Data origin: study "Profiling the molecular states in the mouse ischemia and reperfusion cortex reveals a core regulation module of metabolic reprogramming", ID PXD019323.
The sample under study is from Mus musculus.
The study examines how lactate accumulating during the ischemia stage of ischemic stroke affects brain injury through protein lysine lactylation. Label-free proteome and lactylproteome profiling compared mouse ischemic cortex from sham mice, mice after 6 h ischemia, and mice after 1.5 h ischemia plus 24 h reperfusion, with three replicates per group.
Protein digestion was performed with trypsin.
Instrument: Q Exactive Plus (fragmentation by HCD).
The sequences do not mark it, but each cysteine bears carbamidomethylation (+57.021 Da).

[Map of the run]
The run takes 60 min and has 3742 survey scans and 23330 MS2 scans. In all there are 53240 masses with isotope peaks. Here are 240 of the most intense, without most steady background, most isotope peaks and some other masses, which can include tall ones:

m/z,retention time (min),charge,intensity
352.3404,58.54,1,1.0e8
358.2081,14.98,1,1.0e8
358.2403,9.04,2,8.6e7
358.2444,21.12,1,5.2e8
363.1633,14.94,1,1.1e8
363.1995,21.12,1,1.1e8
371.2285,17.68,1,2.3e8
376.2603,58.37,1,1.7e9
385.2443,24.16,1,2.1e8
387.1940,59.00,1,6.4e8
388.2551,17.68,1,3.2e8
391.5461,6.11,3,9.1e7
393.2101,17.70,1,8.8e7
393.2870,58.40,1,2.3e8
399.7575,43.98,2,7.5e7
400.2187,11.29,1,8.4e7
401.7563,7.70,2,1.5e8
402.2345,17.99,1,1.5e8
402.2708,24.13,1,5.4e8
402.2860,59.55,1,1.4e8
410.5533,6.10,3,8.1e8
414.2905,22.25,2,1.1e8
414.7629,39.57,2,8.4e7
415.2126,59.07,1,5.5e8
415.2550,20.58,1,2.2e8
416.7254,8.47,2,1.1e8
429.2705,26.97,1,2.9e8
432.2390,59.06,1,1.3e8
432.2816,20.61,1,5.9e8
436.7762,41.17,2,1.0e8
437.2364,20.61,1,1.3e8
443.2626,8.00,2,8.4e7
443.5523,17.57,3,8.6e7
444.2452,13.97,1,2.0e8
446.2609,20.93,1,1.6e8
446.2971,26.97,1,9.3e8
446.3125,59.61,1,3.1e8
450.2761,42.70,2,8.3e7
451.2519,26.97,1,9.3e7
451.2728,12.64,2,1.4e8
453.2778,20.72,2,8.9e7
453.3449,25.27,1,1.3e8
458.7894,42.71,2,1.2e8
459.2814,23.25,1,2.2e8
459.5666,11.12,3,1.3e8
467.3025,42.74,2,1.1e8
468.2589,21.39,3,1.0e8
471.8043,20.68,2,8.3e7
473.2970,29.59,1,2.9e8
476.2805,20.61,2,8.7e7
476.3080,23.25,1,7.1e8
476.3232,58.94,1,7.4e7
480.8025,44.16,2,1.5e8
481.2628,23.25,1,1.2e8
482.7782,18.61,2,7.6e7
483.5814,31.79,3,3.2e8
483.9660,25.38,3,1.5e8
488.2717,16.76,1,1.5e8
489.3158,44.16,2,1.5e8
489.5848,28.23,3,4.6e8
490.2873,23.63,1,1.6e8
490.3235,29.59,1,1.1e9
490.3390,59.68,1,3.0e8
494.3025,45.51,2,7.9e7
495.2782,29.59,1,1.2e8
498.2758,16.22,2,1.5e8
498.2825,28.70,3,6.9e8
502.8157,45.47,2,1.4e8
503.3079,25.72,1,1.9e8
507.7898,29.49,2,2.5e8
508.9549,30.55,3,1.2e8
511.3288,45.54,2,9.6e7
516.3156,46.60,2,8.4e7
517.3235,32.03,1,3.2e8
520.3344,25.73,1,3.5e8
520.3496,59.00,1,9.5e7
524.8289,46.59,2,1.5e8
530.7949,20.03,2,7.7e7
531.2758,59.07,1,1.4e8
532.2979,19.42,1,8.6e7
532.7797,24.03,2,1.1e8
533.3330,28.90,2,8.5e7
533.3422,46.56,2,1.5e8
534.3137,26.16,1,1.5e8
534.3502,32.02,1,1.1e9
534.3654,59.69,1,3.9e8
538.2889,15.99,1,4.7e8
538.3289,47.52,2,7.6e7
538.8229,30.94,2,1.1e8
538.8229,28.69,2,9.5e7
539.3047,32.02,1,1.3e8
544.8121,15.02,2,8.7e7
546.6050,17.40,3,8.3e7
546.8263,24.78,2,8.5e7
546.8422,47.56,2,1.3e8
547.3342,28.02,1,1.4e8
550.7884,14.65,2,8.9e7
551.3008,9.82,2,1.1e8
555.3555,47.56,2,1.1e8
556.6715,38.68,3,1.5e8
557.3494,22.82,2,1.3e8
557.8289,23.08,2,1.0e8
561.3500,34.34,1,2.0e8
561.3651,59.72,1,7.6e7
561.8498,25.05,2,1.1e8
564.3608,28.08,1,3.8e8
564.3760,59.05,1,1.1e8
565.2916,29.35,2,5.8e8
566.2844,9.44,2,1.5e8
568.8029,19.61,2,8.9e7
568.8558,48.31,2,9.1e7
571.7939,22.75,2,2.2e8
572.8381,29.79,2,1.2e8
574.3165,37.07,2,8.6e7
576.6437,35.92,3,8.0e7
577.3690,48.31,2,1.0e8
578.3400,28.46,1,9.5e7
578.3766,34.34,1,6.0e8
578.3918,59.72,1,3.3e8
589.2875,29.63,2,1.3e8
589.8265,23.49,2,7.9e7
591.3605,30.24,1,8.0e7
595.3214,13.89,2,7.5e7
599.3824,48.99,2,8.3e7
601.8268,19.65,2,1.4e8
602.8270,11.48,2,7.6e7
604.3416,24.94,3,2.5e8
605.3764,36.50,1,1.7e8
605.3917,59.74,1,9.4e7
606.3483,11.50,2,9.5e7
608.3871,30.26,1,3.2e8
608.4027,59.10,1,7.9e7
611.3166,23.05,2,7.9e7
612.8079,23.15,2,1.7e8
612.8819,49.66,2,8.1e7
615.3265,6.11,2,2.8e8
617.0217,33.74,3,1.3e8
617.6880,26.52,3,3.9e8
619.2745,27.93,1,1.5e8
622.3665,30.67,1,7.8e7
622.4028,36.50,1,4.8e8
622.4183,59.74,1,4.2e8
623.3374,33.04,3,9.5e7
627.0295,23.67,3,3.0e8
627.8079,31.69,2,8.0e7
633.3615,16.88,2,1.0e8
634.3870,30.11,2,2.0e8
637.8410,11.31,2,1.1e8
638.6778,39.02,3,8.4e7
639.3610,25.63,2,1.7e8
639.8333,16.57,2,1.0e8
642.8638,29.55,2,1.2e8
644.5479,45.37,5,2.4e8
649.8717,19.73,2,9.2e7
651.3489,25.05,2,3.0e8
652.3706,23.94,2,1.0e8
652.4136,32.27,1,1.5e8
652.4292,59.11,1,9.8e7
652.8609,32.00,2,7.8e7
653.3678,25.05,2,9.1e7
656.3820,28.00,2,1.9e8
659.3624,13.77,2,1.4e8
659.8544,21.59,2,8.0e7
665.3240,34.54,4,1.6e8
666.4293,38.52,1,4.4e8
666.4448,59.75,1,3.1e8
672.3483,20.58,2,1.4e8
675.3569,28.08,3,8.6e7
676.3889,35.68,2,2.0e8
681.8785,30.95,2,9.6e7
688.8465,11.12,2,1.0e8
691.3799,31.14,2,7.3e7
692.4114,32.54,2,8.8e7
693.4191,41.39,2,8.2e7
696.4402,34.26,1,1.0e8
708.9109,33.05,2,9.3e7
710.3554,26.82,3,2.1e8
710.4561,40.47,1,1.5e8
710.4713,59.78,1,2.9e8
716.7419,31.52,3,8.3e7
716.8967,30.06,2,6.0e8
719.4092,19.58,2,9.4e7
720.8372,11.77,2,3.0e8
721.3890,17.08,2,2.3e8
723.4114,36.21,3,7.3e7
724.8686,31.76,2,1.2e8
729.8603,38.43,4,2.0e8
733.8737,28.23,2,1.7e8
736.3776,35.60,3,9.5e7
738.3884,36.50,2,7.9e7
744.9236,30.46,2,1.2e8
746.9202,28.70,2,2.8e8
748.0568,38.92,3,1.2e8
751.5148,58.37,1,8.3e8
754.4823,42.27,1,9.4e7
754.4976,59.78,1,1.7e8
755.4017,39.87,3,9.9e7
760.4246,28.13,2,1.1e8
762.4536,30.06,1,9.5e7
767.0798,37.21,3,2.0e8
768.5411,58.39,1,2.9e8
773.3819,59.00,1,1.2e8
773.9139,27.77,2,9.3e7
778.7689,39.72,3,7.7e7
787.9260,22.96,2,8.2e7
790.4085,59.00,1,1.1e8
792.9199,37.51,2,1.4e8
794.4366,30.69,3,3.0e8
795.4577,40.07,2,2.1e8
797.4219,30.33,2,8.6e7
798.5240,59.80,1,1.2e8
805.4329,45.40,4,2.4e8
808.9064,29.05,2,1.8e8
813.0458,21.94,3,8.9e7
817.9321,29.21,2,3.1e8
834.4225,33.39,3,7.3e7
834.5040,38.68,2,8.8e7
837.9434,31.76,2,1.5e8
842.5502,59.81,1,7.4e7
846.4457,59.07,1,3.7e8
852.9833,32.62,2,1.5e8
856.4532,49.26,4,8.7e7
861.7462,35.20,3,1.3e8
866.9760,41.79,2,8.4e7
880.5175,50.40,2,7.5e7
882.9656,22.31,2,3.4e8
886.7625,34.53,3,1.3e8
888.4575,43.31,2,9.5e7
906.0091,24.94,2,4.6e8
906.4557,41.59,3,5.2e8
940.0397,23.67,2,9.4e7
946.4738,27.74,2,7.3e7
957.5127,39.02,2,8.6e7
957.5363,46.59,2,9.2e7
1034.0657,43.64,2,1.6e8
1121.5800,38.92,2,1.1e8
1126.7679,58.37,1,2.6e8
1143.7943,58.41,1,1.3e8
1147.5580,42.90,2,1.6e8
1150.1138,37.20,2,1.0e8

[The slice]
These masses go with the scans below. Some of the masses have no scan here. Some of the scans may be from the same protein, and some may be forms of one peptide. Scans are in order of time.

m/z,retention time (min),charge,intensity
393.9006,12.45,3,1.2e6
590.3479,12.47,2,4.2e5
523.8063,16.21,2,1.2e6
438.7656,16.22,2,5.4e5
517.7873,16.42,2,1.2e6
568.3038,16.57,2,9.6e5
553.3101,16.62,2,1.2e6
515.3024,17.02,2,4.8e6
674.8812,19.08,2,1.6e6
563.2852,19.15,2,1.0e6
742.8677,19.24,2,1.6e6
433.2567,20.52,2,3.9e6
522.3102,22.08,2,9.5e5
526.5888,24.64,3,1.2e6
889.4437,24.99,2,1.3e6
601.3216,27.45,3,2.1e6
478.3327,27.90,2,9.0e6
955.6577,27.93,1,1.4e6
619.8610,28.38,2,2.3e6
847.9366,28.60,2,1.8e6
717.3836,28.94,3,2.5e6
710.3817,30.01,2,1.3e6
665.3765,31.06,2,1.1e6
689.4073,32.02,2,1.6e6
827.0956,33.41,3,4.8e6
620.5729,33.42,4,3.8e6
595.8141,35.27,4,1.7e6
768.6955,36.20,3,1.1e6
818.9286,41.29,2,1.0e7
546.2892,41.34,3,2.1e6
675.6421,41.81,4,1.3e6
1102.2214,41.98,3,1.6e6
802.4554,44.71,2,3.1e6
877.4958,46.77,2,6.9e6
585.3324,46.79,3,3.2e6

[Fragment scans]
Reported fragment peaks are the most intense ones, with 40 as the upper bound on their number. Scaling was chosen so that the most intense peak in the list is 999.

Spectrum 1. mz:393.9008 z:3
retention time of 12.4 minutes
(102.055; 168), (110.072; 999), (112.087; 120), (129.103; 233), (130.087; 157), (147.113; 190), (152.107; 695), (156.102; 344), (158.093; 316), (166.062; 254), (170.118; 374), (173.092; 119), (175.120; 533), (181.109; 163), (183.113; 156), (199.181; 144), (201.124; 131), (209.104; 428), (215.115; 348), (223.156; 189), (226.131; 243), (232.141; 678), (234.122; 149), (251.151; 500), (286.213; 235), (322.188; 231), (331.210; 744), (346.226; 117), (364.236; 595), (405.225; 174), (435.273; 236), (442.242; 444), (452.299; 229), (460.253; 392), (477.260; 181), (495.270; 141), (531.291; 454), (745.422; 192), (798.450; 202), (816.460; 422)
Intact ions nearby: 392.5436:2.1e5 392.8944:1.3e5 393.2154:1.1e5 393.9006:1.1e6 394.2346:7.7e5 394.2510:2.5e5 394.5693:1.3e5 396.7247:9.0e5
Candidates:
  LLHAK(hib)AEVGR 90%
From: WD repeat-containing protein 7 (Wdr7, Q920I9)
Fragment assignments: 102.055 [E immonium], 110.072 [H immonium], 112.087 [R-NH3 immonium], 158.093 [y1-NH3], 175.120 [y1], 181.109 [int(HA-CO)], 199.181 [a2], 209.104 [int(HA)], 215.115 [y2-NH3], 223.156 [int(LH-CO)], 232.141 [y2], 251.151 [int(LH)], 322.188 [int(LHA)], 331.210 [y3], 346.226 [b3-H2O], 364.236 [b3], 435.273 [b4], 442.242 [y4-H2O], 460.253 [y4], 477.260 [y8 2+], 531.291 [y5], 745.422 [y6], 798.450 [y7-H2O], 816.460 [y7]

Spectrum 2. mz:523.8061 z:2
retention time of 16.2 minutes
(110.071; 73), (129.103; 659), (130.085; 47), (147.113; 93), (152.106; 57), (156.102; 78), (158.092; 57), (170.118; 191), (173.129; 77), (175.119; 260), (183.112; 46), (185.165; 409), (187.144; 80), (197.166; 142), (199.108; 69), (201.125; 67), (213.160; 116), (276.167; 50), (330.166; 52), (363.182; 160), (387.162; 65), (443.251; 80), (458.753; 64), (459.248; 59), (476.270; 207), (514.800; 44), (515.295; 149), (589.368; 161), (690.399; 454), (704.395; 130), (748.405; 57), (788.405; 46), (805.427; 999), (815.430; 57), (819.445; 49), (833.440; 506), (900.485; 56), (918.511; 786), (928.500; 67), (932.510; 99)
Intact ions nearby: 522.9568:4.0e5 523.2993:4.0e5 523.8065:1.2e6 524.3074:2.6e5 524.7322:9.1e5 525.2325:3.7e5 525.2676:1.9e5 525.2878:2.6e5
Candidates:
  KLDK(hib)LGMR 90%
From: Isovaleryl-CoA dehydrogenase, mitochondrial (Ivd, Q9JHI5)
Fragment assignments: 158.092 [y1-NH3], 175.119 [y1], 330.166 [int(DK(hib))], 363.182 [y3], 443.251 [int(LDK(hib))], 476.270 [y4], 514.800 [prec-H2O 2+], 515.295 [prec-NH3 2+], 690.399 [y5], 788.405 [y6-NH3], 805.427 [y6], 918.511 [y7]

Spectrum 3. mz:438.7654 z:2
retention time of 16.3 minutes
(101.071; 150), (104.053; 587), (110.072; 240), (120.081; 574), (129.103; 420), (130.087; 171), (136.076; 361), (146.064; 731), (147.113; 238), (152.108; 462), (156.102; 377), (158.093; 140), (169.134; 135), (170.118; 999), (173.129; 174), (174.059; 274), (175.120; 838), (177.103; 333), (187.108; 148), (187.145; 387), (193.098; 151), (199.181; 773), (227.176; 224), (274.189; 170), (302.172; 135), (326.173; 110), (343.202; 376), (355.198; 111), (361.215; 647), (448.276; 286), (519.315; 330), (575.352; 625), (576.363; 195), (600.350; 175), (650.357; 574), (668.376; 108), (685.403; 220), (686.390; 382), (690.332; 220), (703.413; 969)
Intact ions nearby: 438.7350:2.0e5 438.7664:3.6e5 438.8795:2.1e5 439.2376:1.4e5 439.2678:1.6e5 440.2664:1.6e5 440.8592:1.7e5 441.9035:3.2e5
Candidates:
  LLMASK(hib)K 90%
From: FGFR1 oncogene partner 2 homolog (Fgfr1op2, Q9CRA9)
Fragment assignments: 104.053 [M immonium], 129.103 [y1-H2O], 130.087 [y1-NH3], 147.113 [y1], 199.181 [a2], 227.176 [b2], 448.276 [y3], 519.315 [y4], 650.357 [y5]

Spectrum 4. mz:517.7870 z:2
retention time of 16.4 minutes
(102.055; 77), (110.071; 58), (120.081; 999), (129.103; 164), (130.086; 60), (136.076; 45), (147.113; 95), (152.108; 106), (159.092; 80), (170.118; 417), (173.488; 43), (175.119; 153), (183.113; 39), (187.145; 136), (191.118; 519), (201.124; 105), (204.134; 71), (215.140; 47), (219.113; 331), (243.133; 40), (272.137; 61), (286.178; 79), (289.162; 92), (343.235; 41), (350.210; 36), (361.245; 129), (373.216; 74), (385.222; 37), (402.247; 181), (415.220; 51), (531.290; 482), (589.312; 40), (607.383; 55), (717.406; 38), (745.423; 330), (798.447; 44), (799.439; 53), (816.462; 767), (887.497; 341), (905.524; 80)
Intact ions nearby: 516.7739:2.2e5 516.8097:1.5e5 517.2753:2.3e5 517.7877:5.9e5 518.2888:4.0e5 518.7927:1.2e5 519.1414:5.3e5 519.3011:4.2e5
Candidates:
  FAAK(hib)ELNR 90%
From: Charged multivesicular body protein 1B1 (Chmp1b1, Q99LU0) (or a close relative)
Fragment assignments: 102.055 [E immonium], 120.081 [F immonium], 175.119 [y1], 191.118 [a2], 215.140 [int(EL-CO)], 219.113 [b2], 243.133 [int(EL)], 272.137 [b3-H2O], 286.178 [int(AK(hib))], 289.162 [y2], 373.216 [y5 2+], 385.222 [y3-NH3], 402.247 [y3], 415.220 [int(AK(hib)E)], 531.290 [y4], 745.423 [y5], 798.447 [y6-H2O], 799.439 [y6-NH3], 816.462 [y6], 887.497 [y7]

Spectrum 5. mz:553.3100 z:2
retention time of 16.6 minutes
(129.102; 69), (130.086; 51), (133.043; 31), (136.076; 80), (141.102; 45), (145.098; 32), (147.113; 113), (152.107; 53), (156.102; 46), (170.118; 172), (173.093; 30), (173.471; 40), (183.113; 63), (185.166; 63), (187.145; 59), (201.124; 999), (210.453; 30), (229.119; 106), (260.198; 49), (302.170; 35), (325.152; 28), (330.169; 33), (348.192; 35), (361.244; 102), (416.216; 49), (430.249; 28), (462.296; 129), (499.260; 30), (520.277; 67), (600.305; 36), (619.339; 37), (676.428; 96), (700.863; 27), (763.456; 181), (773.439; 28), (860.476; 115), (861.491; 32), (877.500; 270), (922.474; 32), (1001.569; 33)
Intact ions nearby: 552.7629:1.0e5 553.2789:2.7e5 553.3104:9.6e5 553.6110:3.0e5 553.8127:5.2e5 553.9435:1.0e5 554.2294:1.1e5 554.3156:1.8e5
Candidates:
  DLNSK(hib)TTLK 90%
From: Glucose 1,6-bisphosphate synthase (Pgm2l1, Q8CAA7)
Fragment assignments: 129.102 [y1-H2O], 130.086 [y1-NH3], 147.113 [y1], 201.124 [a2], 229.119 [b2], 260.198 [y2], 302.170 [int(SK(hib))], 325.152 [b3-H2O], 361.244 [y3], 416.216 [int(NSK(hib))], 430.249 [y7-H2O 2+], 462.296 [y4], 676.428 [y5], 763.456 [y6], 860.476 [y7-NH3], 877.500 [y7]

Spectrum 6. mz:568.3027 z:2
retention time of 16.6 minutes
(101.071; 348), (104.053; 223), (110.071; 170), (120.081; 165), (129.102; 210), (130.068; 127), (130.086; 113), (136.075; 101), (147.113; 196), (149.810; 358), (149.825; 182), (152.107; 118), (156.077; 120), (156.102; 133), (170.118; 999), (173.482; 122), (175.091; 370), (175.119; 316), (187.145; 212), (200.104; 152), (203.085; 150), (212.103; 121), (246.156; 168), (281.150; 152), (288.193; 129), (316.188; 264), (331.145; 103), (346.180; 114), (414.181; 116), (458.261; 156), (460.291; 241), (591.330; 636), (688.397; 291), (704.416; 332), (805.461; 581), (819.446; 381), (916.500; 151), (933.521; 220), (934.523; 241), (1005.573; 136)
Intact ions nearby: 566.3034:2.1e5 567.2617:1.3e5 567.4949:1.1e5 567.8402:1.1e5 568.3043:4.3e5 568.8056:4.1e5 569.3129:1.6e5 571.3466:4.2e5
Candidates:
  MAQTIMK(hib)AR 90%
From: V-type proton ATPase subunit D (Atp6v1d, P57746)
Fragment assignments: 101.071 [Q immonium], 104.053 [M immonium], 175.091 [a2], 175.119 [y1], 203.085 [b2], 246.156 [y2], 331.145 [b3], 346.180 [int(TIM)], 414.181 [b4-H2O], 458.261 [y7-H2O 2+], 460.291 [y3], 591.330 [y4], 704.416 [y5], 805.461 [y6], 916.500 [y7-NH3], 933.521 [y7], 934.523 [y7 M+1]

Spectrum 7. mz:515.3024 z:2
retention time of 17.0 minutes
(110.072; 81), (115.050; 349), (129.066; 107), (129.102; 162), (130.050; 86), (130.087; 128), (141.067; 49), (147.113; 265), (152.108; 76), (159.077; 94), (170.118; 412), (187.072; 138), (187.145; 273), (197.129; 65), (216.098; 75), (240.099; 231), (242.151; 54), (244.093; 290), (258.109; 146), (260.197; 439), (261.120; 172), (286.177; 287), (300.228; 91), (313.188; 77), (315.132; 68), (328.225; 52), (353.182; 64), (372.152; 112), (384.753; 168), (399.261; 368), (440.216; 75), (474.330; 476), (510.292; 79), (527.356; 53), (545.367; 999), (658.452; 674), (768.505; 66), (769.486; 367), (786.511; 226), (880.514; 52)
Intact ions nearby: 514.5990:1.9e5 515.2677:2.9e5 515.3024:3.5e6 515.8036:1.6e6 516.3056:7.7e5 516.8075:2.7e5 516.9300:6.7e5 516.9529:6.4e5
Candidates:
  GGEQLAK(hib)LK 90%
From: V-type proton ATPase subunit D (Atp6v1d, P57746)
Fragment assignments: 115.050 [b2], 129.102 [y1-H2O], 130.087 [y1-NH3], 147.113 [y1], 159.077 [int(GE-CO)], 187.072 [int(GE)], 216.098 [a3], 240.099 [int(EQ-H2O)], 242.151 [int(QL)], 244.093 [b3], 258.109 [int(EQ)], 260.197 [y2], 286.177 [int(AK(hib))], 300.228 [int(K(hib)L-CO)], 313.188 [int(QLA)], 315.132 [int(GEQ)], 328.225 [int(K(hib)L)], 372.152 [b4], 399.261 [int(LAK(hib))], 474.330 [y3], 527.356 [y4-H2O], 545.367 [y4], 658.452 [y5], 769.486 [y6-NH3], 786.511 [y6]

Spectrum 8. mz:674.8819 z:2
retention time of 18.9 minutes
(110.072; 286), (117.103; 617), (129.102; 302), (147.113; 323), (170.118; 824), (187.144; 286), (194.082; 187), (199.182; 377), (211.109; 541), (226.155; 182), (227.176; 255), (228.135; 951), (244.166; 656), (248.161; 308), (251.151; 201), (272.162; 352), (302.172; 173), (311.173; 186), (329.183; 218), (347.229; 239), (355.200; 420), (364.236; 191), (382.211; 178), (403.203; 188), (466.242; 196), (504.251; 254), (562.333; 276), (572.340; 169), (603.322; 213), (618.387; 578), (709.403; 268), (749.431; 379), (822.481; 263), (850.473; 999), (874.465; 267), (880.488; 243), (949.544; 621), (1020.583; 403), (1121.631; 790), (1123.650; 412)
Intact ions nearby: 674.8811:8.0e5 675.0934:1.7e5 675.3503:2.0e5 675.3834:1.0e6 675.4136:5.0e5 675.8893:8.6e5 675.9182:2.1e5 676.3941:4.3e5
Candidates:
  VQTAVTMGK(hib)VTK 90%
From: Charged multivesicular body protein 1B1 (Chmp1b1, Q99LU0) (or a close relative)
Fragment assignments: 129.102 [y1-H2O], 147.113 [y1], 211.109 [b2-NH3], 228.135 [b2], 244.166 [int(GK(hib)-CO)], 248.161 [y2], 272.162 [int(GK(hib))], 311.173 [b3-H2O], 329.183 [b3], 347.229 [y3], 382.211 [b4-H2O], 403.203 [int(MGK(hib))], 504.251 [int(TMGK(hib))], 618.387 [y5], 749.431 [y6], 850.473 [y7], 949.544 [y8], 1020.583 [y9], 1121.631 [y10]

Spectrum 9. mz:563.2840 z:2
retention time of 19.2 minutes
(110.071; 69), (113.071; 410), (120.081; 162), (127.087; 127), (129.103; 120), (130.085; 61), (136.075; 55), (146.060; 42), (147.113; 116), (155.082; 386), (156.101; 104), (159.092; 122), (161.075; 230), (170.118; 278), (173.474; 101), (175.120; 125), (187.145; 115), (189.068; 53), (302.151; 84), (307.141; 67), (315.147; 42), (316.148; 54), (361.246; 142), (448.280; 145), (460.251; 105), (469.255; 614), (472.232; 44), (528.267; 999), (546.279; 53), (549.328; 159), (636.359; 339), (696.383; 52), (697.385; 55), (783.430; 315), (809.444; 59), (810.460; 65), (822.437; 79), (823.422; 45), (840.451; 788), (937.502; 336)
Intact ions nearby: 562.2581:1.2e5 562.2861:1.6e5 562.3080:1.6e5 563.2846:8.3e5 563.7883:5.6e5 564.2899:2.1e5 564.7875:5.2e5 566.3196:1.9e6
Candidates:
  GMPGFSTSK(hib)K 90%
From: Isovaleryl-CoA dehydrogenase, mitochondrial (Ivd, Q9JHI5)
Fragment assignments: 120.081 [F immonium], 127.087 [int(PG-CO)], 129.103 [y1-H2O], 130.085 [y1-NH3], 147.113 [y1], 155.082 [int(PG)], 161.075 [a2], 189.068 [b2], 302.151 [int(PGF)], 361.246 [y2], 448.280 [y3], 460.251 [y8-H2O 2+], 469.255 [y8 2+], 549.328 [y4], 636.359 [y5], 783.430 [y6], 822.437 [y7-H2O], 823.422 [y7-NH3], 840.451 [y7], 937.502 [y8]

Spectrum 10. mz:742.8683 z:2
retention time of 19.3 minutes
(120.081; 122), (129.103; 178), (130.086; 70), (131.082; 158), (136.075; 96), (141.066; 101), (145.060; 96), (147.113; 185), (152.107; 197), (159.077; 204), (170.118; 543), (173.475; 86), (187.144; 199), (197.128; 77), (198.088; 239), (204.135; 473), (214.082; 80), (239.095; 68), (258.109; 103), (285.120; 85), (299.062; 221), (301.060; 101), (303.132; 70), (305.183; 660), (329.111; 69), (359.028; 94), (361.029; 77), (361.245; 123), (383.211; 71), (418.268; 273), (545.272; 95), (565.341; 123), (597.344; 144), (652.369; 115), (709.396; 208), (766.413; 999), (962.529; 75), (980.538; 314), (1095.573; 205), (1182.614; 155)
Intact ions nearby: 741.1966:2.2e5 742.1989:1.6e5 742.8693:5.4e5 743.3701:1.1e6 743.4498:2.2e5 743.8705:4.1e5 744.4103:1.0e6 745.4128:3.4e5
Candidates:
  ASGSSDK(hib)GGSFLTGK 90%
From: WD repeat-containing protein 7 (Wdr7, Q920I9)
Fragment assignments: 120.081 [F immonium], 129.103 [y1-H2O], 130.086 [y1-NH3], 131.082 [a2], 141.066 [b2-H2O], 145.060 [int(SG)], 147.113 [y1], 159.077 [b2], 198.088 [b3-H2O], 204.135 [y2], 285.120 [b4-H2O], 303.132 [b4], 305.183 [y3], 418.268 [y4], 565.341 [y5], 652.369 [y6], 709.396 [y7], 766.413 [y8], 962.529 [y9-H2O], 980.538 [y9], 1095.573 [y10], 1182.614 [y11]

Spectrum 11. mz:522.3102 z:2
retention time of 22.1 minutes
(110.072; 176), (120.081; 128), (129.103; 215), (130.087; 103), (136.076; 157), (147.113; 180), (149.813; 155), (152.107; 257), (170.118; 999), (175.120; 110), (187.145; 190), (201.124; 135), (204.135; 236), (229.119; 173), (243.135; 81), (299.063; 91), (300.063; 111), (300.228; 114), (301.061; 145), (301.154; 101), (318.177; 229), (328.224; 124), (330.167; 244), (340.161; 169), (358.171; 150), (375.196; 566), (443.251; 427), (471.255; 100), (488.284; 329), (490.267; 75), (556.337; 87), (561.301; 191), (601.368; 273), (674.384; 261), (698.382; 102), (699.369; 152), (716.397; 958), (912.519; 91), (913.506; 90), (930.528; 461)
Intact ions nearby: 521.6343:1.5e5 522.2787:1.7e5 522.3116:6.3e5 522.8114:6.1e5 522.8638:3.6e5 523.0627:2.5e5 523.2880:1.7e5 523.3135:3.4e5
Candidates:
  IK(hib)DLLGNGK 90%
From: Glucose 1,6-bisphosphate synthase (Pgm2l1, Q8CAA7)
Fragment assignments: 129.103 [y1-H2O], 130.087 [y1-NH3], 147.113 [y1], 201.124 [int(DL-CO)], 204.135 [y2], 229.119 [int(DL)], 300.228 [a2], 301.154 [y3-NH3], 318.177 [y3], 328.224 [b2], 330.167 [int(K(hib)D)], 358.171 [y4-NH3], 375.196 [y4], 443.251 [b3], 471.255 [y5-NH3], 488.284 [y5], 556.337 [b4], 601.368 [y6], 698.382 [y7-H2O], 699.369 [y7-NH3], 716.397 [y7], 912.519 [y8-H2O], 913.506 [y8-NH3], 930.528 [y8]

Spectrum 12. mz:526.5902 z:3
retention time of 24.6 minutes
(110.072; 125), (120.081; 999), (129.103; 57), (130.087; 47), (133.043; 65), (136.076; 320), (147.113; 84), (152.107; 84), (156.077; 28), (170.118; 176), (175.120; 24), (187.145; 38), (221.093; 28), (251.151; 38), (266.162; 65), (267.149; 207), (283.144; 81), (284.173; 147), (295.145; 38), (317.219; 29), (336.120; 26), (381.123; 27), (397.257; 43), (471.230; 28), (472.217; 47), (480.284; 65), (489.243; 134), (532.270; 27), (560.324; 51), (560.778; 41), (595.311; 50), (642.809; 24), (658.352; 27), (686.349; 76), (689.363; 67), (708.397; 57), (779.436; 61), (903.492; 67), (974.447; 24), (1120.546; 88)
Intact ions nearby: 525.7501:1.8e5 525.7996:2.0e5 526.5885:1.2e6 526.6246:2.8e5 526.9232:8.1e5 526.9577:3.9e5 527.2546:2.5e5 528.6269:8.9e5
Candidates:
  FFYGCK(hib)EYLHK 90%
From: WD repeat-containing protein 7 (Wdr7, Q920I9)
Fragment assignments: 110.072 [H immonium], 120.081 [F immonium], 129.103 [y1-H2O], 130.087 [y1-NH3], 133.043 [C(cam) immonium], 136.076 [Y immonium], 147.113 [y1], 221.093 [int(YG)], 251.151 [int(LH)], 266.162 [y2-H2O], 267.149 [a2], 284.173 [y2], 295.145 [b2], 381.123 [int(YGC)], 397.257 [y3], 532.270 [y7 2+], 560.324 [y4], 560.778 [y8 2+], 689.363 [y5], 903.492 [y6], 1120.546 [y8]

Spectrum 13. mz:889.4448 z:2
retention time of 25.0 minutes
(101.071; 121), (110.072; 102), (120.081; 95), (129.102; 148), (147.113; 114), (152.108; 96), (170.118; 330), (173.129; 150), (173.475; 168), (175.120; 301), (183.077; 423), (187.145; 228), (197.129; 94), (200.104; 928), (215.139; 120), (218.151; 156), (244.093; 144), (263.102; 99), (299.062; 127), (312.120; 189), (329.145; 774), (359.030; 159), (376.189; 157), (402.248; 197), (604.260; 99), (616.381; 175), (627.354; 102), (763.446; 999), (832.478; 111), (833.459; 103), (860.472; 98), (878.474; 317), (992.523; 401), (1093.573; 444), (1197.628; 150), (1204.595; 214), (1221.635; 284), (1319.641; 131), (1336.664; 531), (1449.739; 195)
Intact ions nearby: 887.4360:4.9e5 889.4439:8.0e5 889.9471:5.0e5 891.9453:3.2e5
Candidates:
  AQEIDQTNDFK(hib)NLR 90%
From: Isovaleryl-CoA dehydrogenase, mitochondrial (Ivd, Q9JHI5)
Fragment assignments: 101.071 [Q immonium], 120.081 [F immonium], 175.120 [y1], 183.077 [b2-NH3], 200.104 [b2], 244.093 [int(DQ)], 263.102 [int(DF)], 312.120 [b3-NH3], 329.145 [b3], 402.248 [y3], 616.381 [y4], 763.446 [y5], 860.472 [y6-H2O], 878.474 [y6], 992.523 [y7], 1093.573 [y8], 1204.595 [y9-NH3], 1221.635 [y9], 1319.641 [y10-NH3], 1336.664 [y10], 1449.739 [y11]

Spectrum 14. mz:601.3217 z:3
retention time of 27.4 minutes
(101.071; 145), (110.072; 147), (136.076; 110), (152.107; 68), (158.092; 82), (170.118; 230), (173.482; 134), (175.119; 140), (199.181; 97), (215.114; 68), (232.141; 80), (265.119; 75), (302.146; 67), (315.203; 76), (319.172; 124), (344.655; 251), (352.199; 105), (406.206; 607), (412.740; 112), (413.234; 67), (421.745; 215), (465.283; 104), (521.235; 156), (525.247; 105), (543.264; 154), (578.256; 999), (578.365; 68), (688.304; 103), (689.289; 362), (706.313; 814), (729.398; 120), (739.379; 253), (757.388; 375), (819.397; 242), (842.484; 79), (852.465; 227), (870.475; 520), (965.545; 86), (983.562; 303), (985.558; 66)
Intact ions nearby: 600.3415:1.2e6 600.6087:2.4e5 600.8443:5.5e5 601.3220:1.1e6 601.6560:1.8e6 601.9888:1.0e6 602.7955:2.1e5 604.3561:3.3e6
Candidates:
  EYLHK(hib)LLIQGDSSGR 90%
From: WD repeat-containing protein 7 (Wdr7, Q920I9)
Fragment assignments: 101.071 [Q immonium], 110.072 [H immonium], 136.076 [Y immonium], 158.092 [y1-NH3], 175.119 [y1], 215.114 [y2-NH3], 232.141 [y2], 265.119 [a2], 302.146 [y3-NH3], 319.172 [y3], 344.655 [y7-H2O 2+], 352.199 [int(HK(hib))], 406.206 [y4], 465.283 [int(LHK(hib))], 521.235 [y5], 525.247 [b4-H2O], 543.264 [b4], 578.256 [y6], 578.365 [int(LHK(hib)L)], 688.304 [y7-H2O], 689.289 [y7-NH3], 706.313 [y7], 729.398 [a5], 739.379 [b5-H2O], 757.388 [b5], 819.397 [y8], 842.484 [a6], 852.465 [b6-H2O], 870.475 [b6], 965.545 [b7-H2O], 983.562 [b7]

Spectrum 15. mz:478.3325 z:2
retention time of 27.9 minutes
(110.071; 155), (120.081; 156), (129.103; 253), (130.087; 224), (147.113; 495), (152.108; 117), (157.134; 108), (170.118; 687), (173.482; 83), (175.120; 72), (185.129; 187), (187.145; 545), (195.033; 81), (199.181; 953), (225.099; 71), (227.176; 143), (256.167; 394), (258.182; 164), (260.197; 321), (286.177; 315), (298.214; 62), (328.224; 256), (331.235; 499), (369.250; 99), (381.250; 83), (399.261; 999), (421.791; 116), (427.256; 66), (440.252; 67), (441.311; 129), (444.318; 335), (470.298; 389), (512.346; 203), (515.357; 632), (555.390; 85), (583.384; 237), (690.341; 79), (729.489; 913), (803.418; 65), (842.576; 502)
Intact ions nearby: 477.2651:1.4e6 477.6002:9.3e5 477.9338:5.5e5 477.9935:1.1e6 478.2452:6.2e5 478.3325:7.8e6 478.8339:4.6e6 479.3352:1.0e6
Candidates:
  ILK(hib)AIALK 90%
From: Glucose 1,6-bisphosphate synthase (Pgm2l1, Q8CAA7)
Fragment assignments: 129.103 [y1-H2O], 130.087 [y1-NH3], 147.113 [y1], 157.134 [int(AI-CO)], 185.129 [int(AI)], 199.181 [a2], 227.176 [b2], 256.167 [int(AIA)], 258.182 [y5 2+], 260.197 [y2], 286.177 [int(K(hib)A)], 298.214 [int(IAL)], 328.224 [int(LK(hib))], 331.235 [y3], 369.250 [int(AIAL)], 399.261 [int(LK(hib)A)], 421.791 [y7 2+], 441.311 [b3], 444.318 [y4], 470.298 [int(K(hib)AIA)], 512.346 [b4], 515.357 [y5], 729.489 [y6], 842.576 [y7]

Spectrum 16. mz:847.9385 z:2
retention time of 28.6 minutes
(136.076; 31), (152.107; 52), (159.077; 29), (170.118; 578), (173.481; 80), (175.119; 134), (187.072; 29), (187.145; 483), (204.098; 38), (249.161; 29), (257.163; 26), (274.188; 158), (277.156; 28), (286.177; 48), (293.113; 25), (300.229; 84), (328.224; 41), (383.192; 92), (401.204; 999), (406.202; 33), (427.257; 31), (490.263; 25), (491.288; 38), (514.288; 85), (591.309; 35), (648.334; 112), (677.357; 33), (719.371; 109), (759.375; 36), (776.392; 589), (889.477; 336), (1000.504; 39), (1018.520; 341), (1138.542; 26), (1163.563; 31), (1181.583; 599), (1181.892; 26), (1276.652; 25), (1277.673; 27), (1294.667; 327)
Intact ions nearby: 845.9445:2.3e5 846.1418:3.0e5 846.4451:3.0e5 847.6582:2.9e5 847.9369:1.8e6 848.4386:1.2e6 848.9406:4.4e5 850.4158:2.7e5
Candidates:
  DAK(hib)LYEIGAGTSEVR 90%
From: Isovaleryl-CoA dehydrogenase, mitochondrial (Ivd, Q9JHI5)
Fragment assignments: 136.076 [Y immonium], 159.077 [a2], 175.119 [y1], 187.072 [b2], 249.161 [int(LY-CO)], 257.163 [y2-NH3], 274.188 [y2], 277.156 [int(LY)], 286.177 [int(AK(hib))], 293.113 [int(YE)], 300.229 [int(K(hib)L-CO)], 328.224 [int(K(hib)L)], 383.192 [b3-H2O], 401.204 [b3], 490.263 [y4], 491.288 [int(K(hib)LY)], 514.288 [b4], 591.309 [y5], 648.334 [y6], 677.357 [b5], 719.371 [y7], 776.392 [y8], 889.477 [y9], 1000.504 [y10-H2O], 1018.520 [y10], 1163.563 [y11-H2O], 1181.583 [y11], 1276.652 [y12-H2O], 1294.667 [y12]

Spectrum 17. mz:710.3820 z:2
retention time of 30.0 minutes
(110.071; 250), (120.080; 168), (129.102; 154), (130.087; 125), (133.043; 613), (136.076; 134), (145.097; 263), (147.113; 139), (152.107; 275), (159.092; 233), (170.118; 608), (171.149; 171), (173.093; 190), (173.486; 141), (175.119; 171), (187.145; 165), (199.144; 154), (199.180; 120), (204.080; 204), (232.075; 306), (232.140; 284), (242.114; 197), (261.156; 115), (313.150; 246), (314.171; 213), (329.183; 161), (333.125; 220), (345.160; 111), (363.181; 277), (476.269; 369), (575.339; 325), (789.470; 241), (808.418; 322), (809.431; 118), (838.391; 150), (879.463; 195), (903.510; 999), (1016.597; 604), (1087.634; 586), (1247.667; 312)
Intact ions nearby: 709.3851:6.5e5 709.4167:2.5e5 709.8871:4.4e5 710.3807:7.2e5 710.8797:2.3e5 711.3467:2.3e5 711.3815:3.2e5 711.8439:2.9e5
Candidates:
  TACAINK(hib)VLMGR 90%
From: Protein FAM98B (Fam98b, Q80VD1) (or a close relative)
Fragment assignments: 133.043 [C(cam) immonium], 145.097 [a2], 173.093 [b2], 175.119 [y1], 204.080 [int(AC-CO)], 232.075 [int(AC)], 232.140 [y2], 329.183 [int(NK(hib))], 333.125 [b3], 345.160 [int(CAI)], 363.181 [y3], 476.269 [y4], 575.339 [y5], 789.470 [y6], 903.510 [y7], 1016.597 [y8], 1087.634 [y9], 1247.667 [y10]

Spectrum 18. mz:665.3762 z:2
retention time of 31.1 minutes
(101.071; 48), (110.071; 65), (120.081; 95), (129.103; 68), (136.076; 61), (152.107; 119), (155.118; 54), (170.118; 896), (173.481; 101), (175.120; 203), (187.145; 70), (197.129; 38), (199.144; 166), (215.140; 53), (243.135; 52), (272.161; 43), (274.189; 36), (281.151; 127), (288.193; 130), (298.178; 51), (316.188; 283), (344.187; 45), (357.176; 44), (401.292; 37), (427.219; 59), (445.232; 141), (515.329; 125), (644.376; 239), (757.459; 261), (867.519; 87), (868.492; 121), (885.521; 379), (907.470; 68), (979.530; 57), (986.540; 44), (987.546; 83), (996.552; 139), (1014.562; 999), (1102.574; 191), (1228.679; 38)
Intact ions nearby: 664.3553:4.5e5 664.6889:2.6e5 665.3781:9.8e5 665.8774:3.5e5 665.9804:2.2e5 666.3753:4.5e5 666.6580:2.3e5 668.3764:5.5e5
Candidates:
  TK(hib)EQIENLLR 90%
From: Glucose 1,6-bisphosphate synthase (Pgm2l1, Q8CAA7)
Fragment assignments: 101.071 [Q immonium], 175.120 [y1], 215.140 [int(IE-CO)], 243.135 [int(IE)], 288.193 [a2], 298.178 [b2-H2O], 316.188 [b2], 357.176 [int(IEN)], 401.292 [y3], 427.219 [b3-H2O], 445.232 [b3], 515.329 [y4], 644.376 [y5], 757.459 [y6], 867.519 [y7-H2O], 868.492 [y7-NH3], 885.521 [y7], 996.552 [y8-H2O], 1014.562 [y8], 1228.679 [y9]

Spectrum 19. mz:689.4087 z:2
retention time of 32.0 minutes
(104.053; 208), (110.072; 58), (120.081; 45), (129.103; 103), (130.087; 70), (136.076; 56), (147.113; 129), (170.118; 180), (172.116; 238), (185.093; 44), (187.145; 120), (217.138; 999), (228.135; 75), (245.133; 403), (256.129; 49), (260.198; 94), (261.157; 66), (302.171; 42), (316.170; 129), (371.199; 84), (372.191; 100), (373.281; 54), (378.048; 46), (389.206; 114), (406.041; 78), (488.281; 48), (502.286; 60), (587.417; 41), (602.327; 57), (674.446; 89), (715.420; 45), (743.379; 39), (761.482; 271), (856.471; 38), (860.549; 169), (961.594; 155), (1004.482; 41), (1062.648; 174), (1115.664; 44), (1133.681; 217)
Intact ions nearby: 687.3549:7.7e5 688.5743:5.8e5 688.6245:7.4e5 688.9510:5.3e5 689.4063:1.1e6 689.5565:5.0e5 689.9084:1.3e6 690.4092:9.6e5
Candidates:
  MLATTVSSK(hib)ILK 90%
From: Glucose 1,6-bisphosphate synthase (Pgm2l1, Q8CAA7)
Fragment assignments: 104.053 [M immonium], 129.103 [y1-H2O], 130.087 [y1-NH3], 147.113 [y1], 217.138 [a2], 245.133 [b2], 260.198 [y2], 302.171 [int(SK(hib))], 316.170 [b3], 373.281 [y3], 389.206 [int(SSK(hib))], 502.286 [int(SSK(hib)I)], 587.417 [y4], 674.446 [y5], 761.482 [y6], 860.549 [y7], 961.594 [y8], 1062.648 [y9], 1115.664 [y10-H2O], 1133.681 [y10]

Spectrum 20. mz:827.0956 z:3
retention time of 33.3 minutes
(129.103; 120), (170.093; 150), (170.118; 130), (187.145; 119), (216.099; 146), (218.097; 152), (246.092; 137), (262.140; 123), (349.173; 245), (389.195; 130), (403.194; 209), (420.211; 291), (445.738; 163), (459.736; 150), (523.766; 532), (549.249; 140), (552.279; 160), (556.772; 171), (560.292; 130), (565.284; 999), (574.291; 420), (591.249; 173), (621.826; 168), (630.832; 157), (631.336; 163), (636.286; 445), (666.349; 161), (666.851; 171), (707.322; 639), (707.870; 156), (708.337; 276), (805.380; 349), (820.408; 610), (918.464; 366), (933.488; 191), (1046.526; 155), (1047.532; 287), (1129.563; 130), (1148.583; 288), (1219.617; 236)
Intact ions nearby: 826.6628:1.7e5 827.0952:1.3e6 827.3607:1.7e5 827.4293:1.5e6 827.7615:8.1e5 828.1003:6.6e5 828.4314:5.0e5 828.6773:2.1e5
Candidates:
  NMAHHK(hib)LQTLATNLLASEASDK 90%
From: WD repeat-containing protein 7 (Wdr7, Q920I9)
Fragment assignments: 129.103 [y1-H2O], 216.099 [int(TN)], 218.097 [a2], 246.092 [b2], 262.140 [y2], 349.173 [y3], 403.194 [b6 2+], 420.211 [y4], 459.736 [b7 2+], 523.766 [b8 2+], 549.249 [y5], 560.292 [int(AHHK(hib))], 565.284 [b9-H2O 2+], 574.291 [b9 2+], 591.249 [b5], 621.826 [b10-H2O 2+], 630.832 [b10 2+], 631.336 [b10 2+ M+1], 636.286 [y6], 666.349 [b11 2+], 666.851 [y13 2+], 707.322 [y7], 707.870 [b12-H2O 2+], 805.380 [b6], 820.408 [y8], 918.464 [b7], 933.488 [y9], 1046.526 [b8], 1047.532 [y10], 1129.563 [b9-H2O], 1148.583 [y11], 1219.617 [y12]

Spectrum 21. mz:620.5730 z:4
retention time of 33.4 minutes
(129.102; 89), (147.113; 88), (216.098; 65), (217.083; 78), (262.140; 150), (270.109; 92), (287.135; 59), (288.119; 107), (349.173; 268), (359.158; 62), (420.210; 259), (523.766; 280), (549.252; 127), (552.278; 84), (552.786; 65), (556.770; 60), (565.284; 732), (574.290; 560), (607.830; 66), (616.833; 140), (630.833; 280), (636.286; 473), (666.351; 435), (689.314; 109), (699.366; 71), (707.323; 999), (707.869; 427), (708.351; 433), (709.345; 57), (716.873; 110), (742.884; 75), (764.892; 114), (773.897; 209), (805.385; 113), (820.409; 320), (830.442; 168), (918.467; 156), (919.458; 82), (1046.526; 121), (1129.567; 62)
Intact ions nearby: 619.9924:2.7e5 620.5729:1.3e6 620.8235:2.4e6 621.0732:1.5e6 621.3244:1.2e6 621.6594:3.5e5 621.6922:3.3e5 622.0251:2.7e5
The same neutral mass as scan 20, in a different charge state and at about the same time. Shared peaks include scan 20's b11 2+, y2, y3, y4, y5, y6, y7 and y8.
Candidates:
  NMAHHK(hib)LQTLATNLLASEASDK 90%
From: WD repeat-containing protein 7 (Wdr7, Q920I9)
Fragment assignments: 129.102 [y1-H2O], 147.113 [y1], 216.098 [int(TN)], 217.083 [int(SE)], 262.140 [y2], 270.109 [int(ASE-H2O)], 287.135 [int(ATN)], 288.119 [int(ASE)], 349.173 [y3], 359.158 [int(ASEA)], 420.210 [y4], 523.766 [b8 2+], 549.252 [y5], 565.284 [b9-H2O 2+], 574.290 [b9 2+], 630.833 [b10 2+], 636.286 [y6], 666.351 [b11 2+], 689.314 [y7-H2O], 707.323 [y7], 707.869 [b12-H2O 2+], 716.873 [b12 2+], 764.892 [b13-H2O 2+], 773.897 [b13 2+], 805.385 [b6], 820.409 [y8], 830.442 [b14 2+], 918.467 [b7], 1046.526 [b8], 1129.567 [b9-H2O]

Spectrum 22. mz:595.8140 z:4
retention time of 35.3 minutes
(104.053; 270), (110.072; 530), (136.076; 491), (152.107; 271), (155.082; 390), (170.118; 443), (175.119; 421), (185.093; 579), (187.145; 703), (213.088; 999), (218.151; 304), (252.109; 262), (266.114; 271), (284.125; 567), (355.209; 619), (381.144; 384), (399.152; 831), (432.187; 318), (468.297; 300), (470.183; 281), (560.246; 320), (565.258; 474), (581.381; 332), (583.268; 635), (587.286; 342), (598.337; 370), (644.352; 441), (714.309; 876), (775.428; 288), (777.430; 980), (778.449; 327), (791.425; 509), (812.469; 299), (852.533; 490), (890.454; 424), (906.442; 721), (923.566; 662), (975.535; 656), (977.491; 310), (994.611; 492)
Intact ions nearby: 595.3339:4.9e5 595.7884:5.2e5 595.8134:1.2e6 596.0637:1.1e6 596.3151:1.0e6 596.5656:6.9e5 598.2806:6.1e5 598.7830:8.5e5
Candidates:
  GGHMSLMLPGYNQAAGK(hib)LLHAK 90%
From: WD repeat-containing protein 7 (Wdr7, Q920I9)
Fragment assignments: 104.053 [M immonium], 110.072 [H immonium], 136.076 [Y immonium], 155.082 [int(PG)], 218.151 [y2], 252.109 [b3], 355.209 [y3], 432.187 [int(PGYN)], 468.297 [y4], 470.183 [b5], 560.246 [int(PGYNQ)], 565.258 [b6-H2O], 581.381 [y5], 583.268 [b6], 714.309 [b7], 777.430 [y14 2+], 852.533 [y7], 906.442 [b9-H2O], 923.566 [y8], 994.611 [y9]

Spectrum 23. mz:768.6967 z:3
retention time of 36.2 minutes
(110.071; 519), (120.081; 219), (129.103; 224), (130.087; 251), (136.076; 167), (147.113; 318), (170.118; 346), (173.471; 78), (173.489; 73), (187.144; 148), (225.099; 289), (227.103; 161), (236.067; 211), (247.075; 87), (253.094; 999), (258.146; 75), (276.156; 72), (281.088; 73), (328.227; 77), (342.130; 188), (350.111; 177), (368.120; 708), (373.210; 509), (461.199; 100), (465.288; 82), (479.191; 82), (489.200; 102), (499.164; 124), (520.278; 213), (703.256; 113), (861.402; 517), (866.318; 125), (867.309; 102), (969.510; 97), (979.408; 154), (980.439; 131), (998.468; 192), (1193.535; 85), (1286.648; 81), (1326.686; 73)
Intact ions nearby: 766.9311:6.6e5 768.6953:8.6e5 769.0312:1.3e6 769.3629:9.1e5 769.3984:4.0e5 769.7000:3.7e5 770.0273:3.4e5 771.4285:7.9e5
Candidates:
  DHDMFGYIK(hib)LHPEDFPEK 90%
From: NADH dehydrogenase [ubiquinone] 1 subunit C2 (Ndufc2, Q9CQ54)
Fragment assignments: 110.071 [H immonium], 120.081 [F immonium], 129.103 [y1-H2O], 130.087 [y1-NH3], 136.076 [Y immonium], 147.113 [y1], 225.099 [a2], 227.103 [int(PE)], 247.075 [int(DM)], 253.094 [b2], 258.146 [y2-H2O], 276.156 [y2], 328.227 [int(IK(hib))], 342.130 [int(PED)], 350.111 [b3-H2O], 368.120 [b3], 373.210 [y3], 479.191 [int(HPED)], 489.200 [int(PEDF)], 499.164 [b4], 520.278 [y4], 703.256 [b6], 861.402 [y7], 866.318 [b7], 979.408 [b8], 980.439 [y8-H2O], 998.468 [y8], 1193.535 [b9]

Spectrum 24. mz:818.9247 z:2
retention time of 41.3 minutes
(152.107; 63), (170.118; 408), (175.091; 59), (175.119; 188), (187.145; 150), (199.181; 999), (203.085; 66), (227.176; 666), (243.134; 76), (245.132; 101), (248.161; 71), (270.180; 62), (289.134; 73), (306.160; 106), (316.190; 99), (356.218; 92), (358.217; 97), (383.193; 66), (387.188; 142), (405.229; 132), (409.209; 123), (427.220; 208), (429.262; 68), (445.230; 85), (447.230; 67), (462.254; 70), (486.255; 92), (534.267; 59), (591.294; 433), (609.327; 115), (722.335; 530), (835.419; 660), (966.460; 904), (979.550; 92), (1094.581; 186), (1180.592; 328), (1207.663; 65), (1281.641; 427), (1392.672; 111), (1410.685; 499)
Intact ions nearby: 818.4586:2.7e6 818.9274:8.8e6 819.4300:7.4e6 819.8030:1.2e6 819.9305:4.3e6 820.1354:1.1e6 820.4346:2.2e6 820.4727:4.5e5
Candidates:
  IIETK(hib)MLMGEVMR 90%
From: V-type proton ATPase subunit D (Atp6v1d, P57746)
Fragment assignments: 175.119 [y1], 199.181 [a2], 227.176 [b2], 243.134 [int(IE)], 245.132 [int(ML)], 289.134 [y2-NH3], 306.160 [y2], 316.190 [int(TK(hib))], 356.218 [b3], 405.229 [y3], 409.209 [y7-H2O 2+], 427.220 [int(ETK(hib)-H2O)], 445.230 [int(ETK(hib))], 447.230 [int(TK(hib)M)], 534.267 [y4], 591.294 [y5], 722.335 [y6], 835.419 [y7], 966.460 [y8], 1180.592 [y9], 1281.641 [y10], 1392.672 [y11-H2O], 1410.685 [y11]

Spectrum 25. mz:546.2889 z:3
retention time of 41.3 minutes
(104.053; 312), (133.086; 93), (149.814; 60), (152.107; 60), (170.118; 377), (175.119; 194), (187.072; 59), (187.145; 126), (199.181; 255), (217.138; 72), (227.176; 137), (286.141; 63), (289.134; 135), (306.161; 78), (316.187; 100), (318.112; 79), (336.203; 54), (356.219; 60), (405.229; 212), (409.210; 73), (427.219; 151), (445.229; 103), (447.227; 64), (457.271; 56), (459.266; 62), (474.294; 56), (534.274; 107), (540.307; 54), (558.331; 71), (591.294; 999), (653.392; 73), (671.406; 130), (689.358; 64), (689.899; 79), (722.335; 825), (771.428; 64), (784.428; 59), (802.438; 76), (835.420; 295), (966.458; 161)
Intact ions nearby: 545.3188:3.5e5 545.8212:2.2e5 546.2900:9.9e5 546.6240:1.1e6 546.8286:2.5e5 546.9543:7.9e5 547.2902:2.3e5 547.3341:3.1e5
Same neutral mass as scan 24, at another charge and at about the same time. Recurring here: scan 24's y1, y2, y3, y4, y5, y6, y7 and y8.
Candidates:
  IIETK(hib)MLMGEVMR 90%
From: V-type proton ATPase subunit D (Atp6v1d, P57746)
Fragment assignments: 104.053 [M immonium], 175.119 [y1], 187.072 [int(GE)], 199.181 [a2], 227.176 [b2], 286.141 [int(GEV)], 289.134 [y2-NH3], 306.161 [y2], 316.187 [int(TK(hib))], 318.112 [int(MGE)], 336.203 [b5 2+], 356.219 [b3], 405.229 [y3], 409.210 [y7-H2O 2+], 427.219 [int(ETK(hib)-H2O)], 445.229 [int(ETK(hib))], 447.227 [int(TK(hib)M)], 457.271 [b4], 459.266 [int(K(hib)ML)], 534.274 [y4], 591.294 [y5], 653.392 [b5-H2O], 671.406 [b5], 722.335 [y6], 784.428 [b6-H2O], 802.438 [b6], 835.420 [y7], 966.458 [y8]

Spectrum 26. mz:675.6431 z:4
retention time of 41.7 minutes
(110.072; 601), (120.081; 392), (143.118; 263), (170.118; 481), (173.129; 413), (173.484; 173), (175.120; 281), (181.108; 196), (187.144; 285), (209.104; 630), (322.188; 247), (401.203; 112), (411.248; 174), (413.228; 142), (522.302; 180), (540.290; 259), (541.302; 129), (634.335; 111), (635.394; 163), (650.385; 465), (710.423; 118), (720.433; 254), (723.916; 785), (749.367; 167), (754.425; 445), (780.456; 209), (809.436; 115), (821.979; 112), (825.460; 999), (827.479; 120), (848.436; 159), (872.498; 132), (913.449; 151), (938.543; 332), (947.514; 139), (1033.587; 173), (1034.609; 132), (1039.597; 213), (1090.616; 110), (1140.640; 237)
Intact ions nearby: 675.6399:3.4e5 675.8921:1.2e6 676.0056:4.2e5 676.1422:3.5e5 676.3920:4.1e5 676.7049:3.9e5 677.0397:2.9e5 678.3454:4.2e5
Candidates:
  HALSLIATARPPAFITTIAK(hib)EVHR 90%
From: WD repeat-containing protein 7 (Wdr7, Q920I9)
Fragment assignments: 110.072 [H immonium], 120.081 [F immonium], 175.120 [y1], 181.108 [a2], 209.104 [b2], 322.188 [b3], 411.248 [y3], 413.228 [y6 2+], 522.302 [b5], 540.290 [y4], 635.394 [b6], 650.385 [b13 2+], 723.916 [b14 2+], 754.425 [y5], 780.456 [b15 2+], 821.979 [b16-H2O 2+], 825.460 [y6], 872.498 [b17-H2O 2+], 938.543 [y7], 1034.609 [b10], 1039.597 [y8], 1140.640 [y9]

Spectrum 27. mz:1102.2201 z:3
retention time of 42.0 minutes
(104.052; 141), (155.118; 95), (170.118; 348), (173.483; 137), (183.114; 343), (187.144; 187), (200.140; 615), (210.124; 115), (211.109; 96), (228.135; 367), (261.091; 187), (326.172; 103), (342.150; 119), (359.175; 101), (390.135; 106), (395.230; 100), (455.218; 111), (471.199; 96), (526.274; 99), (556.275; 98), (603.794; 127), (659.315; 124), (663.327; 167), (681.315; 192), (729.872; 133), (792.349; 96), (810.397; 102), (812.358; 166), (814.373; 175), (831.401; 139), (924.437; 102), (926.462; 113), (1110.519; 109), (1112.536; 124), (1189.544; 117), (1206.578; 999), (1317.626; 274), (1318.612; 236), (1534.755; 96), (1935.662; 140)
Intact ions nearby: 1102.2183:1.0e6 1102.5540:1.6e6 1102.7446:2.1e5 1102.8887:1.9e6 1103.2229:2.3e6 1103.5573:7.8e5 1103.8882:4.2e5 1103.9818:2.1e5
Candidates:
  QVMEEK(hib)LNATNIELATVQPGQNFHMFTK 40%
From: Proteasome subunit alpha type-5 (Psma5, Q9Z2U1), if the peptide is right
Fragment assignments: 104.052 [M immonium], 200.140 [a2], 210.124 [b2-H2O], 211.109 [b2-NH3], 228.135 [b2], 261.091 [int(ME)], 342.150 [b3-NH3], 359.175 [b3], 390.135 [int(MEE)], 395.230 [y3], 471.199 [b4-NH3], 526.274 [y4], 556.275 [b9-H2O 2+], 603.794 [y10 2+], 659.315 [y11-NH3 2+], 663.327 [y5], 681.315 [int(PGQNFH)], 810.397 [y6], 814.373 [b6-NH3], 831.401 [b6], 924.437 [y7], 926.462 [b7-H2O], 1112.536 [b9-NH3], 1189.544 [y10-NH3], 1206.578 [y10], 1317.626 [y11-NH3], 1534.755 [y13]

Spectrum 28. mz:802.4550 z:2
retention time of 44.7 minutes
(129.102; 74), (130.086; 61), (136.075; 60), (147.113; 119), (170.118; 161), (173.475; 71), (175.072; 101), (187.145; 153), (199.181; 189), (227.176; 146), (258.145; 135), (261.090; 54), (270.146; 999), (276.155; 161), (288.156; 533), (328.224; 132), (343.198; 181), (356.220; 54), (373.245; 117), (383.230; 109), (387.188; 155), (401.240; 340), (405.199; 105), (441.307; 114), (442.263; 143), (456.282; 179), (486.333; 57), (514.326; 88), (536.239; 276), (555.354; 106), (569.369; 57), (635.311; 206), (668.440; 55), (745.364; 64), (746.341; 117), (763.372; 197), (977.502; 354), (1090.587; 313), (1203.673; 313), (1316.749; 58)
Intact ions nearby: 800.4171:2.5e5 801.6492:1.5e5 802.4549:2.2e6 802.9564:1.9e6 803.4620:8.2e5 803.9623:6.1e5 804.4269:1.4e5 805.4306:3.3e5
Candidates:
  SSLIILK(hib)QVMEEK 90%
From: Proteasome subunit alpha type-5 (Psma5, Q9Z2U1)
Fragment assignments: 129.102 [y1-H2O], 130.086 [y1-NH3], 147.113 [y1], 175.072 [b2], 199.181 [int(LI-CO)], 227.176 [int(LI)], 258.145 [y2-H2O], 261.090 [int(ME)], 270.146 [b3-H2O], 276.155 [y2], 288.156 [b3], 328.224 [int(LK(hib))], 343.198 [int(K(hib)Q)], 373.245 [a4], 383.230 [b4-H2O], 387.188 [y3-H2O], 401.240 [b4], 405.199 [y3], 441.307 [int(ILK(hib))], 456.282 [int(LK(hib)Q)], 486.333 [a5], 514.326 [b5], 536.239 [y4], 555.354 [int(LK(hib)QV)], 569.369 [int(ILK(hib)Q)], 635.311 [y5], 745.364 [y6-H2O], 746.341 [y6-NH3], 763.372 [y6], 977.502 [y7], 1090.587 [y8], 1203.673 [y9], 1316.749 [y10]

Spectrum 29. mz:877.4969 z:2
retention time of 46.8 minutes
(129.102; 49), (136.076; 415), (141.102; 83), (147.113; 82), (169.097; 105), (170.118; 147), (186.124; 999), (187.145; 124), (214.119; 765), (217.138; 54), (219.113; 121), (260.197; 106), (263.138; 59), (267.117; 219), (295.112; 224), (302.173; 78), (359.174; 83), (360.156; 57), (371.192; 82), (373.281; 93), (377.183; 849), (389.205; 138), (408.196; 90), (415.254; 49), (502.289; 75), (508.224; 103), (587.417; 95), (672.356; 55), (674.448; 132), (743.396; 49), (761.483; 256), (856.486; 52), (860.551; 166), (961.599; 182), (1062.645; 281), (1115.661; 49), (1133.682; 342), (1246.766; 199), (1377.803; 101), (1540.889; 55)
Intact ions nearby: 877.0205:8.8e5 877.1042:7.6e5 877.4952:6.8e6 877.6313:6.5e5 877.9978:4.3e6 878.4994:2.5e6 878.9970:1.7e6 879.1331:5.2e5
Compared with scan 19, this peptide measures about 376.18 Da heavier. The peaks in common include scan 19's y3, y4, y5, y6, y7, y8, y9 and y10.
Candidates:
  NVYMLATTVSSK(hib)ILK 90%
From: Glucose 1,6-bisphosphate synthase (Pgm2l1, Q8CAA7)
Fragment assignments: 129.102 [y1-H2O], 136.076 [Y immonium], 147.113 [y1], 186.124 [a2], 214.119 [b2], 260.197 [y2], 263.138 [int(VY)], 267.117 [int(YM-CO)], 295.112 [int(YM)], 302.173 [int(SK(hib))], 359.174 [b3-H2O], 360.156 [b3-NH3], 371.192 [int(SSK(hib)-H2O)], 373.281 [y3], 377.183 [b3], 389.205 [int(SSK(hib))], 408.196 [int(YML)], 415.254 [int(SK(hib)I)], 502.289 [int(SSK(hib)I)], 508.224 [b4], 587.417 [y4], 674.448 [y5], 761.483 [y6], 860.551 [y7], 961.599 [y8], 1062.645 [y9], 1115.661 [y10-H2O], 1133.682 [y10], 1246.766 [y11], 1377.803 [y12], 1540.889 [y13]

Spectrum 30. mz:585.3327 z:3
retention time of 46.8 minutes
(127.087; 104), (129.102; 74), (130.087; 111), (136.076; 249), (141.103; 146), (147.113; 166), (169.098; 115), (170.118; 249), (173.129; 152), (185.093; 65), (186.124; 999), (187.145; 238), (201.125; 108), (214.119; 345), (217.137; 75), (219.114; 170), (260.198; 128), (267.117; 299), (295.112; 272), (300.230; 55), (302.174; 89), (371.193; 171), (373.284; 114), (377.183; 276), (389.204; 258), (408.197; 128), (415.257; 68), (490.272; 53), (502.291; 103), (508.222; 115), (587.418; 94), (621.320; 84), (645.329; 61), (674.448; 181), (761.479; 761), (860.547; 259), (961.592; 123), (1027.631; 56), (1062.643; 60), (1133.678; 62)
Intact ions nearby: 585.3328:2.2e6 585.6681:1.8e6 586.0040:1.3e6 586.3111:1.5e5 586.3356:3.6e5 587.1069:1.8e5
Same neutral mass as scan 29, in a different charge state and at about the same time. The peaks in common include that scan's y3, y4, y5, y6, y7, y8, y9 and y10.
Candidates:
  NVYMLATTVSSK(hib)ILK 90%
From: Glucose 1,6-bisphosphate synthase (Pgm2l1, Q8CAA7)
Fragment assignments: 129.102 [y1-H2O], 130.087 [y1-NH3], 136.076 [Y immonium], 147.113 [y1], 173.129 [int(TV-CO)], 186.124 [a2], 187.145 [y3 2+], 201.125 [int(TV)], 214.119 [b2], 260.198 [y2], 267.117 [int(YM-CO)], 295.112 [int(YM)], 302.174 [int(SK(hib))], 371.193 [int(SSK(hib)-H2O)], 373.284 [y3], 377.183 [b3], 389.204 [int(SSK(hib))], 408.197 [int(YML)], 415.257 [int(SK(hib)I)], 502.291 [int(SSK(hib)I)], 508.222 [b4], 587.418 [y4], 674.448 [y5], 761.479 [y6], 860.547 [y7], 961.592 [y8], 1062.643 [y9], 1133.678 [y10]

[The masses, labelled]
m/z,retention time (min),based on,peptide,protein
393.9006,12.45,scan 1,LLHAK(hib)AEVGR,Wdr7
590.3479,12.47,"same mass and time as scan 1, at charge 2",LLHAK(hib)AEVGR,Wdr7
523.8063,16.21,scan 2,KLDK(hib)LGMR,Ivd
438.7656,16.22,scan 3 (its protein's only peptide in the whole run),LLMASK(hib)K,Fgfr1op2 (rests on one peptide)
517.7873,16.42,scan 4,FAAK(hib)ELNR,Chmp1b1 (or a close relative)
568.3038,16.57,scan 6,MAQTIMK(hib)AR,Atp6v1d
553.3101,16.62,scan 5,DLNSK(hib)TTLK,Pgm2l1
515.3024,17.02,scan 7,GGEQLAK(hib)LK,Atp6v1d
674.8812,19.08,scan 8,VQTAVTMGK(hib)VTK,Chmp1b1 (or a close relative)
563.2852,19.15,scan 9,GMPGFSTSK(hib)K,Ivd
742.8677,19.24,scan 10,ASGSSDK(hib)GGSFLTGK,Wdr7
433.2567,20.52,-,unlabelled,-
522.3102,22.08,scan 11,IK(hib)DLLGNGK,Pgm2l1
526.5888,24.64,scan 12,FFYGCK(hib)EYLHK,Wdr7
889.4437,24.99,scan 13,AQEIDQTNDFK(hib)NLR,Ivd
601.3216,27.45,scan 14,EYLHK(hib)LLIQGDSSGR,Wdr7
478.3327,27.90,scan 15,ILK(hib)AIALK,Pgm2l1
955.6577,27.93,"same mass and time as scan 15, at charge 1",ILK(hib)AIALK,Pgm2l1
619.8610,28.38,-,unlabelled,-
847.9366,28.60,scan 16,DAK(hib)LYEIGAGTSEVR,Ivd
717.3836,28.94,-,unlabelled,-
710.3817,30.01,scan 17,TACAINK(hib)VLMGR,Fam98b (or a close relative)
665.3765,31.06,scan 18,TK(hib)EQIENLLR,Pgm2l1
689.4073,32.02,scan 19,MLATTVSSK(hib)ILK,Pgm2l1
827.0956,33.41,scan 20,NMAHHK(hib)LQTLATNLLASEASDK,Wdr7
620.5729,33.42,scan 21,NMAHHK(hib)LQTLATNLLASEASDK,Wdr7
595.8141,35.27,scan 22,GGHMSLMLPGYNQAAGK(hib)LLHAK,Wdr7
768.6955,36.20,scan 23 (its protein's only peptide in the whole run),DHDMFGYIK(hib)LHPEDFPEK,Ndufc2 (rests on one peptide)
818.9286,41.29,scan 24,IIETK(hib)MLMGEVMR,Atp6v1d
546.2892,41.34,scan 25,IIETK(hib)MLMGEVMR,Atp6v1d
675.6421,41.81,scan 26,HALSLIATARPPAFITTIAK(hib)EVHR,Wdr7
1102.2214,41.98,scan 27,QVMEEK(hib)LNATNIELATVQPGQNFHMFTK (only a guess),"Psma5, if the peptide is right"
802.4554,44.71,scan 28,SSLIILK(hib)QVMEEK,Psma5
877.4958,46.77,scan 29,NVYMLATTVSSK(hib)ILK,Pgm2l1
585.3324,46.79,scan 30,NVYMLATTVSSK(hib)ILK,Pgm2l1

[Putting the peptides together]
- Scans 1, 10, 12, 14, 20, 21, 22 and 26: 7 peptides of WD repeat-containing protein 7 (Wdr7, Q920I9). These scans cover residues 332-352, 642-663, 723-737, 841-867 and 1256-1279 of its 1489 residues.
- Scans 2, 9, 13 and 16: 4 peptides of Isovaleryl-CoA dehydrogenase, mitochondrial (Ivd, Q9JHI5). These scans cover residues 66-79, 231-247 and 397-411 of its 424 residues.
- Scans 4 and 8: 2 peptides of Charged multivesicular body protein 1B1 (Chmp1b1, Q99LU0). These scans cover residues 13-20 and 79-90 of its 199 residues. Each could also come from a close relative.
- Scans 5, 11, 15, 18, 19, 29 and 30: 6 peptides of Glucose 1,6-bisphosphate synthase (Pgm2l1, Q8CAA7). These scans cover residues 41-50, 251-259, 380-399 and 418-426 of its 621 residues.
- Scans 6, 7, 24 and 25: 3 peptides of V-type proton ATPase subunit D (Atp6v1d, P57746). These scans cover residues 14-22, 51-63 and 127-135 of its 247 residues.